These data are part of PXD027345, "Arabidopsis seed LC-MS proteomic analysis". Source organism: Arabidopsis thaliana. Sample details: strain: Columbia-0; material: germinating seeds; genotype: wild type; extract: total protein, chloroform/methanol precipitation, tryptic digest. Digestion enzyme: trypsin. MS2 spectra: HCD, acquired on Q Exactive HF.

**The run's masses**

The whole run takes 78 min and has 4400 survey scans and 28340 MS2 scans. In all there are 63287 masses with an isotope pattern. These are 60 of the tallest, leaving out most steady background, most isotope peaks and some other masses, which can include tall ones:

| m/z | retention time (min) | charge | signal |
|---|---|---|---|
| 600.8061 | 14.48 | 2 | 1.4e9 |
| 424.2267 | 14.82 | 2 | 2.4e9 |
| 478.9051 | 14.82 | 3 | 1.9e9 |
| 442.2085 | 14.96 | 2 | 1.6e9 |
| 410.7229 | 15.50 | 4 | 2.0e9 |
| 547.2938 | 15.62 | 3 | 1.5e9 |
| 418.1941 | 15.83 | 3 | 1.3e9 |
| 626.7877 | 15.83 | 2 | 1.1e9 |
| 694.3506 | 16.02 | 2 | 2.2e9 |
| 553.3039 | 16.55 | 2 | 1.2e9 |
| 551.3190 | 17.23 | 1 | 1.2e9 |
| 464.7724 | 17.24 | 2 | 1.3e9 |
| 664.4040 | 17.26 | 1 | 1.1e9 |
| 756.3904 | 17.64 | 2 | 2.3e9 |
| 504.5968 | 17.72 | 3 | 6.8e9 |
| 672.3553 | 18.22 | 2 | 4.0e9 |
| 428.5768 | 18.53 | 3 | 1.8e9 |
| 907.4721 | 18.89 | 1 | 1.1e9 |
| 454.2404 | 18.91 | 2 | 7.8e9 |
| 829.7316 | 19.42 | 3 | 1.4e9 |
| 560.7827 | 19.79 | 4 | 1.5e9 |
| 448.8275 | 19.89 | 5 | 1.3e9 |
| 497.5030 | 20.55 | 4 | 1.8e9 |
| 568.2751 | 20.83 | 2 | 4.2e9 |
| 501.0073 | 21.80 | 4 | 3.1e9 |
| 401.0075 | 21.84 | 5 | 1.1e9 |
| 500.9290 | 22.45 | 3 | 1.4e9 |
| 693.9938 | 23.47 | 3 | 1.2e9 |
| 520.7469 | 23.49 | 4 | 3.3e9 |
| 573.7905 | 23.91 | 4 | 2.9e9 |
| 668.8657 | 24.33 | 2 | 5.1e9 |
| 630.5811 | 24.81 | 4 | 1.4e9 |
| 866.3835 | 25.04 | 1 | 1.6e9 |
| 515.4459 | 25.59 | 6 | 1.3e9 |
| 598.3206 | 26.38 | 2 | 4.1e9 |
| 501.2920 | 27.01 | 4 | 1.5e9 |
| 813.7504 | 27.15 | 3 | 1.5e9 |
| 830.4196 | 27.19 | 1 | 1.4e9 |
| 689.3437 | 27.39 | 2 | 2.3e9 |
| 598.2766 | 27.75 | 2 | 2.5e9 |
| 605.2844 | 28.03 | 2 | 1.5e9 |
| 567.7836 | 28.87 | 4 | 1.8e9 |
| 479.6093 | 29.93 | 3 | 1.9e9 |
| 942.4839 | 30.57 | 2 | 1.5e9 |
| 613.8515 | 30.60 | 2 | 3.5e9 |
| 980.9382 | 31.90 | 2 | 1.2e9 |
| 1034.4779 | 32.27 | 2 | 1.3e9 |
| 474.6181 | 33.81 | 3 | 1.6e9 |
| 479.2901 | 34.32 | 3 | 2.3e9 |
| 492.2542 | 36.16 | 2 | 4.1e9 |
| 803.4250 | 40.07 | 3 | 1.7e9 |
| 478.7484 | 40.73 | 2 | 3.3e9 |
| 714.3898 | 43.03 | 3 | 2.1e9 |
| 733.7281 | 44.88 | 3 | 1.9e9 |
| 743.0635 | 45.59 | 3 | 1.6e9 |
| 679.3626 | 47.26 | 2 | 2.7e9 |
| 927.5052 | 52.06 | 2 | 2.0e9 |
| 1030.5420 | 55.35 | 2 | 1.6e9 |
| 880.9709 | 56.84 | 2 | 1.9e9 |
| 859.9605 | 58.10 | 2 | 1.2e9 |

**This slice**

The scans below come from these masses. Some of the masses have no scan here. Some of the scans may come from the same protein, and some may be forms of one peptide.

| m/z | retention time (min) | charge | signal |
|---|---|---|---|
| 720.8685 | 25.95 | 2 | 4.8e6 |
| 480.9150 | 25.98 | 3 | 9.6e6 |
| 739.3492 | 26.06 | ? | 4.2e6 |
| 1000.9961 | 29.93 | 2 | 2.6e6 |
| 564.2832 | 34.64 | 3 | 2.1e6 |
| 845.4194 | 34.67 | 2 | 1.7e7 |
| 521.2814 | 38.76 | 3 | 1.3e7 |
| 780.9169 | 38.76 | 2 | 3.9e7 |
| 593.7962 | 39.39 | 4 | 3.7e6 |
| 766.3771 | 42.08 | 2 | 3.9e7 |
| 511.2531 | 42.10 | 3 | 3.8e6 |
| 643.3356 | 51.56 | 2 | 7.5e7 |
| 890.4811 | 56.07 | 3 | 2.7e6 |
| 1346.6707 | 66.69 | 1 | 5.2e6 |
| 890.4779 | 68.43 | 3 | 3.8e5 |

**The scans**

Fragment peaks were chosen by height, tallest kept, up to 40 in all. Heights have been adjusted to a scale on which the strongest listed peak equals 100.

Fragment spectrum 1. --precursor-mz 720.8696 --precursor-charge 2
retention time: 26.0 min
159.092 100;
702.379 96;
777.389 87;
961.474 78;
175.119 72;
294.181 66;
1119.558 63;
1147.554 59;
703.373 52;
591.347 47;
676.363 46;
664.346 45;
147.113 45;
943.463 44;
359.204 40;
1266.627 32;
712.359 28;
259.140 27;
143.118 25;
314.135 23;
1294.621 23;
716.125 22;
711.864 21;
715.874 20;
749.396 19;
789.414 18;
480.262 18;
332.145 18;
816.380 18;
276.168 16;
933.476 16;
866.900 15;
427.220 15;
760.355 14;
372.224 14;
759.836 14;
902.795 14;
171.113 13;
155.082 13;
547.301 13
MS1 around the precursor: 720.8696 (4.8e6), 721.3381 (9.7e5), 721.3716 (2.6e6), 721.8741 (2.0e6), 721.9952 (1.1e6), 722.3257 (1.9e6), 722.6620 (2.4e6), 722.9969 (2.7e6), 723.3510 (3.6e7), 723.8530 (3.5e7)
Candidates, best first:
* QRYVTEPSWFK (99%)
Fragment matches: [(147.113, "y1"), (294.181, "y2"), (480.262, "y3"), (664.346, "y5"), (547.301, "b4"), (777.389, "b6"), (961.474, "b8"), (1147.554, "b9"), (1294.621, "b10"), (276.168, "y2-H2O"), (943.463, "b8-H2O"), (749.396, "a6"), (933.476, "a8"), (1119.558, "a9"), (1266.627, "a10"), (711.864, "precursor-H2O 2+"), (712.359, "precursor-NH3 2+"), (314.135, "int EPS"), (427.220, "int VTEP"), (159.092, "W immonium")]

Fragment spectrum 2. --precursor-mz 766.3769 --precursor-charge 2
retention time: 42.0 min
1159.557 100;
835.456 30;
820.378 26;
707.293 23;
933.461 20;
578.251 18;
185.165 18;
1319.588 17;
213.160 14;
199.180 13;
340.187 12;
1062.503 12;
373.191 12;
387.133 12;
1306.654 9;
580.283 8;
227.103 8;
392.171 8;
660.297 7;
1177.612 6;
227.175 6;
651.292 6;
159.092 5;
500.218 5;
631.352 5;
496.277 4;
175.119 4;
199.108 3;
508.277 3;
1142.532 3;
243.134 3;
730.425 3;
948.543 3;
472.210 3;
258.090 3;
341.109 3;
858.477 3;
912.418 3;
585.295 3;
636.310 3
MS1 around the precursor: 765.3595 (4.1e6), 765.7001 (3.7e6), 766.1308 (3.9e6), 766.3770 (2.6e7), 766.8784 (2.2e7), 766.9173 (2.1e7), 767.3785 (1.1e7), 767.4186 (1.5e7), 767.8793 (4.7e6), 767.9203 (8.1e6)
Candidates, best first:
* VLC[Carbamidomethyl]PELIEWGC[Carbamidomethyl]R (99%)
Fragment matches: [(175.119, "y1"), (392.171, "y3"), (578.251, "y4"), (707.293, "y5"), (820.378, "y6"), (933.461, "y7"), (1062.503, "y8"), (1159.557, "y9"), (580.283, "y9 2+"), (1319.588, "y10"), (660.297, "y10 2+"), (213.160, "b2"), (373.191, "b3"), (1142.532, "y9-NH3"), (651.292, "y10-H2O 2+"), (185.165, "a2"), (199.108, "int PE-CO"), (227.103, "int PE"), (243.134, "int EL"), (258.090, "int C[Carbamidomethyl]P"), (340.187, "int PEL"), (387.133, "int C[Carbamidomethyl]PE"), (500.218, "int LC[Carbamidomethyl]PE"), (159.092, "W immonium")]
Probably co-isolated: LLEDNLPLESVYK, 2+, precursor 766.92. Ions: b2 227.175, y4 496.277, y7 835.456, y8 948.543, y10 1177.612, y11 1306.654

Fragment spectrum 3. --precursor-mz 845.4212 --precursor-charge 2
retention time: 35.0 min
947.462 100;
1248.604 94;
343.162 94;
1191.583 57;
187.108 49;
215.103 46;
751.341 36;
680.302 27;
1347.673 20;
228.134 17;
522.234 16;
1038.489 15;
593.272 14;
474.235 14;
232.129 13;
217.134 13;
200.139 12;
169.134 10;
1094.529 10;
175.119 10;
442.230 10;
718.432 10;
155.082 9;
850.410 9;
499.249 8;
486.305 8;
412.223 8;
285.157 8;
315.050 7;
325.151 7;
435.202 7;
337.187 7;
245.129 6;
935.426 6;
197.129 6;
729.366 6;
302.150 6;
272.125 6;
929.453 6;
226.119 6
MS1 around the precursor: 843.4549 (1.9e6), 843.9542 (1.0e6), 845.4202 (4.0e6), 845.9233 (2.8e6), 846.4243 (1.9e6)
Candidates, best first:
* DVQVGPFPVASASGC[Carbamidomethyl]AK (99%)
Fragment matches: [(435.202, "y4"), (522.234, "y5"), (593.272, "y6"), (680.302, "y7"), (751.341, "y8"), (850.410, "y9"), (947.462, "y10"), (474.235, "y10 2+"), (1094.529, "y11"), (1191.583, "y12"), (1248.604, "y13"), (1347.673, "y14"), (215.103, "b2"), (343.162, "b3"), (442.230, "b4"), (499.249, "b5"), (200.139, "y2-H2O"), (929.453, "y10-H2O"), (729.366, "y15-H2O 2+"), (325.151, "b3-H2O"), (187.108, "a2"), (155.082, "int GP"), (169.134, "int PV-CO"), (197.129, "int PV"), (217.134, "int PF-CO"), (228.134, "int VQ"), (245.129, "int PF"), (285.157, "int QVG"), (302.150, "int GPF")]

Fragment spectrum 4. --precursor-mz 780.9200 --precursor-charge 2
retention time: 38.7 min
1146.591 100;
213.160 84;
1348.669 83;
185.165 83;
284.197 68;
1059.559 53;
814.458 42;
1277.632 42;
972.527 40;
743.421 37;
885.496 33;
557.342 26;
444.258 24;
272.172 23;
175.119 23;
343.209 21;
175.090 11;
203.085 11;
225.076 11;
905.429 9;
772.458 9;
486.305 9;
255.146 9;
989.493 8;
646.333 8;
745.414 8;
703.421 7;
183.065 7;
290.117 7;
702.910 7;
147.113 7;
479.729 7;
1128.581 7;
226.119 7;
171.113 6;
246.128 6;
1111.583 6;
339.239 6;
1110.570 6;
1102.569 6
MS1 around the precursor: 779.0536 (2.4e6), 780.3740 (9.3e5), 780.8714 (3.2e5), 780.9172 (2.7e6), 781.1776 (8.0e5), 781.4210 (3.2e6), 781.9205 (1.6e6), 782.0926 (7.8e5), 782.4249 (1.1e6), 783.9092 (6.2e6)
Candidates, best first:
* IVAMSSSAAWLTAPR (99%)
Fragment matches: [(175.119, "y1"), (272.172, "y2"), (343.209, "y3"), (444.258, "y4"), (557.342, "y5"), (743.421, "y6"), (814.458, "y7"), (885.496, "y8"), (972.527, "y9"), (1059.559, "y10"), (1146.591, "y11"), (1277.632, "y12"), (1348.669, "y13"), (213.160, "b2"), (284.197, "b3"), (255.146, "y2-NH3"), (1128.581, "y11-H2O"), (185.165, "a2"), (171.113, "int VA"), (175.090, "int AM-CO"), (203.085, "int AM"), (290.117, "int AMS")]

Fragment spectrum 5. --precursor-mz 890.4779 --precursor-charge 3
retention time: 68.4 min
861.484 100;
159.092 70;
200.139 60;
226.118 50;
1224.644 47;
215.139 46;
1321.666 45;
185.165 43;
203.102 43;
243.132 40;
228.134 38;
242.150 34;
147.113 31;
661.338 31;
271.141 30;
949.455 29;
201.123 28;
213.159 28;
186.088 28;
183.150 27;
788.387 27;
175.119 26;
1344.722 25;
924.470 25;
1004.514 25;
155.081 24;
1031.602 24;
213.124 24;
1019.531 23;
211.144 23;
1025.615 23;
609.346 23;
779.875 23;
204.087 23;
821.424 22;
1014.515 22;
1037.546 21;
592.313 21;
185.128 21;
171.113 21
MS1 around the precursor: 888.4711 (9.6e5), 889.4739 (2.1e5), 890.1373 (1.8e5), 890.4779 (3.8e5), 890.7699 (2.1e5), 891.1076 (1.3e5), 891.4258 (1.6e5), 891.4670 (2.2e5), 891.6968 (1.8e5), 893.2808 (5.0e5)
Candidates, best first:
* IELGGDVHITIVTPGYIESELTQGK (60%)
Fragment matches: [(147.113, "y1"), (1004.514, "y9"), (1321.666, "y12"), (661.338, "y12 2+"), (243.132, "b2"), (821.424, "b8"), (1224.644, "b23-H2O 2+"), (215.139, "a2"), (228.134, "int LGG")]

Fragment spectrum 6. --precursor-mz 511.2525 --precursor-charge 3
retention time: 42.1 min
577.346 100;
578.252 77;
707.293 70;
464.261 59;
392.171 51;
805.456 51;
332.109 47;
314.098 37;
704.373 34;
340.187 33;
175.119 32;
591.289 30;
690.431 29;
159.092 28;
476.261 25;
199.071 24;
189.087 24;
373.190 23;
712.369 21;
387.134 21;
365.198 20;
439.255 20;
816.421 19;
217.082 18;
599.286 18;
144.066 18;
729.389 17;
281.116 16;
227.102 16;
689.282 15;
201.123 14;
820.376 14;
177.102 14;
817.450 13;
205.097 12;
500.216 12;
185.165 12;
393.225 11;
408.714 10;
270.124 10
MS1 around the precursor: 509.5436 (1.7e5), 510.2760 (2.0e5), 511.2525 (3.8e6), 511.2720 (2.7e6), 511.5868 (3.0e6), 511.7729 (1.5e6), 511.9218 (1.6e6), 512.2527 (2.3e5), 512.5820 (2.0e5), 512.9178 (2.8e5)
Same neutral mass as scan 2, at another charge and at about the same time. Recurring here: that scan's b3, y1, y3, y4, y5 and y6.
Candidates, best first:
* VLC[Carbamidomethyl]PELIEWGC[Carbamidomethyl]R (99%)
Fragment matches: [(175.119, "y1"), (392.171, "y3"), (578.252, "y4"), (707.293, "y5"), (820.376, "y6"), (373.190, "b3"), (599.286, "b5"), (712.369, "b6"), (281.116, "y4-NH3 2+"), (689.282, "y5-H2O"), (185.165, "a2"), (340.187, "int PEL"), (387.134, "int C[Carbamidomethyl]PE"), (500.216, "int LC[Carbamidomethyl]PE"), (159.092, "W immonium")]
Probably co-isolated: DTDILAAFR, 2+, precursor 511.27. Ions: b2 217.082, b3 332.109, y3 393.225, y4 464.261, y5 577.346, y6 690.431, y7 805.456

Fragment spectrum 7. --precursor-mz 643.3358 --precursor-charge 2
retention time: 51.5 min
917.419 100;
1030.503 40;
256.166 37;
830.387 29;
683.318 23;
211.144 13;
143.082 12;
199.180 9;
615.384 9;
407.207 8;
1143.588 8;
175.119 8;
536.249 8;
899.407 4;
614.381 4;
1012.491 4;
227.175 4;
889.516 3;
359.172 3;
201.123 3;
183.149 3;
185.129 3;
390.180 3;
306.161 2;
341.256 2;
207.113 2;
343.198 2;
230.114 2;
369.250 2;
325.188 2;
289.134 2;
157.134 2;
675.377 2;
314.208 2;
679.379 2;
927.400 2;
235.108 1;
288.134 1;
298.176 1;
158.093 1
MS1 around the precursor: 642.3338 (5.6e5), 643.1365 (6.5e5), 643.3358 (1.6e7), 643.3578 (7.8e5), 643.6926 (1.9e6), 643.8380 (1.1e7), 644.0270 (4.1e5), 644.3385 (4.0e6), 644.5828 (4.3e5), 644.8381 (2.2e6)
Candidates, best first:
* AALLSFFETMR (99%)
Fragment matches: [(175.119, "y1"), (306.161, "y2"), (407.207, "y3"), (536.249, "y4"), (683.318, "y5"), (830.387, "y6"), (917.419, "y7"), (1030.503, "y8"), (1143.588, "y9"), (143.082, "b2"), (256.166, "b3"), (369.250, "b4"), (158.093, "y1-NH3"), (289.134, "y2-NH3"), (390.180, "y3-NH3"), (899.407, "y7-H2O"), (1012.491, "y8-H2O"), (341.256, "a4"), (157.134, "int AL-CO"), (185.129, "int AL"), (199.180, "int LL-CO"), (201.123, "int LS"), (207.113, "int SF-CO"), (227.175, "int LL"), (235.108, "int SF"), (314.208, "int LLS")]

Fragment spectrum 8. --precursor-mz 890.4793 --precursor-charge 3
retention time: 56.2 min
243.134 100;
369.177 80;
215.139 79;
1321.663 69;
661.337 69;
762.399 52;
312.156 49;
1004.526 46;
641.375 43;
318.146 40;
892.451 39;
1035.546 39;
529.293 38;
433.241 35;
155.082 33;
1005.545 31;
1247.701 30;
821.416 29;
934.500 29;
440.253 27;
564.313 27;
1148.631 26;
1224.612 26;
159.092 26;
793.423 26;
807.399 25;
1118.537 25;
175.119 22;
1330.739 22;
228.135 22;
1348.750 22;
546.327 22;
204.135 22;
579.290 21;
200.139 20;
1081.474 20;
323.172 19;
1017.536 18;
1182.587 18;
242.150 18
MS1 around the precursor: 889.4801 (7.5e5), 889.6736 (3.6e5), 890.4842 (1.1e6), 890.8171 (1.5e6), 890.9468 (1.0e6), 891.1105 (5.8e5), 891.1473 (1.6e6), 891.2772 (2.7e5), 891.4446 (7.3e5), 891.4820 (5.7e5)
Candidates, best first:
* IELGGDVHITIVTPGYIESELTQGK (99%)
Fragment matches: [(204.135, "y2"), (433.241, "y4"), (546.327, "y5"), (762.399, "y7"), (1004.526, "y9"), (1224.612, "y11"), (1321.663, "y12"), (661.337, "y12 2+"), (243.134, "b2"), (821.416, "b8"), (934.500, "b9"), (1035.546, "b10"), (1148.631, "b11"), (1247.701, "b12"), (1348.750, "b13"), (529.293, "y5-NH3"), (1017.536, "b10-H2O"), (1330.739, "b13-H2O"), (215.139, "a2"), (793.423, "a8"), (155.082, "int PG"), (228.135, "int LGG"), (318.146, "int PGY")]

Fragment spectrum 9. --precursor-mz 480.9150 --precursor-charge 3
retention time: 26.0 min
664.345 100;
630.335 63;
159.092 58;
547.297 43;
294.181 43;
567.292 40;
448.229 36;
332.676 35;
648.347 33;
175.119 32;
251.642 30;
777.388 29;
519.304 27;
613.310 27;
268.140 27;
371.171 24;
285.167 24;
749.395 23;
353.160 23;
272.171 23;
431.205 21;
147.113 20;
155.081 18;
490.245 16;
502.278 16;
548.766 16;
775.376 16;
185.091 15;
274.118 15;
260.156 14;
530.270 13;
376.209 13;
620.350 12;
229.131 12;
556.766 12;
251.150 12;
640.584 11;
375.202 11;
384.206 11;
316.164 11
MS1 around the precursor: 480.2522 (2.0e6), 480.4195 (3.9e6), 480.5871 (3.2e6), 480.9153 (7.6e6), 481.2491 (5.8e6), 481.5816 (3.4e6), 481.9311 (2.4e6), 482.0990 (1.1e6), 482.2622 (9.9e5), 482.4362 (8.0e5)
Same neutral mass as scan 1, at another charge and at about the same time. Shared peaks include that scan's b4, b6, y1, y2 and y5.
Candidates, best first:
* QRYVTEPSWFK (99%)
Fragment matches: [(147.113, "y1"), (294.181, "y2"), (567.292, "y4"), (664.345, "y5"), (332.676, "y5 2+"), (285.167, "b2"), (448.229, "b3"), (547.297, "b4"), (648.347, "b5"), (777.388, "b6"), (775.376, "y6-H2O"), (268.140, "b2-NH3"), (431.205, "b3-NH3"), (530.270, "b4-NH3"), (630.335, "b5-H2O"), (316.164, "b5-NH3 2+"), (519.304, "a4"), (620.350, "a5"), (749.395, "a6"), (185.091, "int PS"), (274.118, "int SW"), (353.160, "int PSW-H2O"), (371.171, "int PSW"), (159.092, "W immonium")]

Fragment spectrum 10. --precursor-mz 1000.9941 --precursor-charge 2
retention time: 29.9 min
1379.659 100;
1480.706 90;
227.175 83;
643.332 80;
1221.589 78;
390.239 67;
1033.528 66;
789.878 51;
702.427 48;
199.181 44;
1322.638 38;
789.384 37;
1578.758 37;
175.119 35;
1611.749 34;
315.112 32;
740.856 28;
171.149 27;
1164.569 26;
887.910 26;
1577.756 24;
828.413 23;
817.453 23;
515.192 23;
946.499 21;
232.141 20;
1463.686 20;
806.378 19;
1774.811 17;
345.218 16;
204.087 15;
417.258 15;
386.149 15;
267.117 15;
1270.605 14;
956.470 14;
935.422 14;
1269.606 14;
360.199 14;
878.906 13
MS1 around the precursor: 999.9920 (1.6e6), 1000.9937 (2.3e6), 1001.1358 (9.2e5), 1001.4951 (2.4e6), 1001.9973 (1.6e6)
Candidates, best first:
* LLYMTGTGMSEDTALNKR (99%)
Fragment matches: [(175.119, "y1"), (417.258, "y3"), (702.427, "y6"), (817.453, "y7"), (946.499, "y8"), (1033.528, "y9"), (1164.569, "y10"), (1221.589, "y11"), (1322.638, "y12"), (1379.659, "y13"), (1480.706, "y14"), (740.856, "y14 2+"), (1611.749, "y15"), (806.378, "y15 2+"), (1774.811, "y16"), (887.910, "y16 2+"), (227.175, "b2"), (390.239, "b3"), (1463.686, "y14-NH3"), (878.906, "y16-H2O 2+"), (199.181, "a2")]

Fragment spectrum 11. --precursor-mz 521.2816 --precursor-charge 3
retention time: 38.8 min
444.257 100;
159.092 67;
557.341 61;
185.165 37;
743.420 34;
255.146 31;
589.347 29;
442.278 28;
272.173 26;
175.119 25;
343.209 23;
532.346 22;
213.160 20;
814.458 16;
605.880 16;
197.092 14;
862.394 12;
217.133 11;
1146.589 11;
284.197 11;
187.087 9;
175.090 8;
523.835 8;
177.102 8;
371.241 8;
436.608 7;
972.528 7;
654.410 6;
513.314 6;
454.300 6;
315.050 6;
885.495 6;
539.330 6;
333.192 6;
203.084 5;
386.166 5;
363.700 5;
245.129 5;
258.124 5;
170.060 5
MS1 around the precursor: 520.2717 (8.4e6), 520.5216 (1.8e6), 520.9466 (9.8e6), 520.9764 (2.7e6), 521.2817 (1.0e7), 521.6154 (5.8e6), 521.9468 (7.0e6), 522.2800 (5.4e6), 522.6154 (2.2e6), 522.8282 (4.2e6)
Candidates, best first:
* IVAMSSSAAWLTAPR picked at isotope +1 (99%)
Fragment matches: [(175.119, "y1"), (272.173, "y2"), (343.209, "y3"), (444.257, "y4"), (557.341, "y5"), (743.420, "y6"), (814.458, "y7"), (885.495, "y8"), (972.528, "y9"), (1146.589, "y11"), (213.160, "b2"), (284.197, "b3"), (255.146, "y2-NH3"), (539.330, "y5-H2O"), (363.700, "y6-NH3 2+"), (185.165, "a2"), (175.090, "int AM-CO"), (203.084, "int AM"), (258.124, "int AW"), (159.092, "W immonium")]

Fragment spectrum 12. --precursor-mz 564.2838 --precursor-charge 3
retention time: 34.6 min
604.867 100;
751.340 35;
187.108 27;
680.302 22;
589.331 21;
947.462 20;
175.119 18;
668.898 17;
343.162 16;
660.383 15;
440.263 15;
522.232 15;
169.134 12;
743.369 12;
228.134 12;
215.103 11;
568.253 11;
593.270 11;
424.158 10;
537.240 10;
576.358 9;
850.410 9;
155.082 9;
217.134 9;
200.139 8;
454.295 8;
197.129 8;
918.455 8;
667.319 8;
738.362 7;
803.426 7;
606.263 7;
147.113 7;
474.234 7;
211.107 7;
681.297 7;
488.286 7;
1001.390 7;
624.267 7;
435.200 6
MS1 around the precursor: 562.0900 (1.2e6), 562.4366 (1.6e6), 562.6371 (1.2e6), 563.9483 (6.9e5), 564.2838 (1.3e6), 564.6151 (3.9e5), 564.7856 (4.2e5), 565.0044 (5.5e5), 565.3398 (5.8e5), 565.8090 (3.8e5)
Candidates, best first:
* DVQVGPFPVASASGC[Carbamidomethyl]AK picked at isotope +1 (99%)
Fragment matches: [(147.113, "y1"), (435.200, "y4"), (522.232, "y5"), (593.270, "y6"), (680.302, "y7"), (751.340, "y8"), (850.410, "y9"), (947.462, "y10"), (474.234, "y10 2+"), (738.362, "y15 2+"), (215.103, "b2"), (343.162, "b3"), (743.369, "b7"), (200.139, "y2-H2O"), (187.108, "a2")]

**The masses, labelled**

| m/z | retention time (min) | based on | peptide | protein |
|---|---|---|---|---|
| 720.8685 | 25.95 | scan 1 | QRYVTEPSWFK | HSD1 |
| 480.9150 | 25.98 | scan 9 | QRYVTEPSWFK | HSD1 |
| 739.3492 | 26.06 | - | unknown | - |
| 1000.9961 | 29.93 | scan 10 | LLYMTGTGMSEDTALNKR | HSD1 |
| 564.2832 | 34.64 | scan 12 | DVQVGPFPVASASGC[Carbamidomethyl]AK picked at isotope +1 | HSD1 |
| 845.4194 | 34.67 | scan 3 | DVQVGPFPVASASGC[Carbamidomethyl]AK | HSD1 |
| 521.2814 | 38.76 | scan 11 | IVAMSSSAAWLTAPR picked at isotope +1 | HSD1 |
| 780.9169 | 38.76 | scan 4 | IVAMSSSAAWLTAPR | HSD1 |
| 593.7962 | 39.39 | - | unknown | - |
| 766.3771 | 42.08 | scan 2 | VLC[Carbamidomethyl]PELIEWGC[Carbamidomethyl]R | HSD1 |
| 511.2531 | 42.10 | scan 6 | VLC[Carbamidomethyl]PELIEWGC[Carbamidomethyl]R | HSD1 |
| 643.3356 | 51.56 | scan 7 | AALLSFFETMR | HSD1 |
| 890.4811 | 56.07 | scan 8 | IELGGDVHITIVTPGYIESELTQGK | HSD1 |
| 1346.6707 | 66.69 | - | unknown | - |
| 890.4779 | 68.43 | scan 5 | IELGGDVHITIVTPGYIESELTQGK (uncertain) | HSD1, if the peptide is right |

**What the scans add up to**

- Scans 1, 2, 3, 4, 6, 7, 8, 9, 10, 11 and 12: 7 peptides of 11-beta-hydroxysteroid dehydrogenase 1A (HSD1, P0DKC5). These scans cover residues 179-193, 202-237, 253-269, 279-289 and 296-325 of its 349 residues. Scan 5 may belong here too.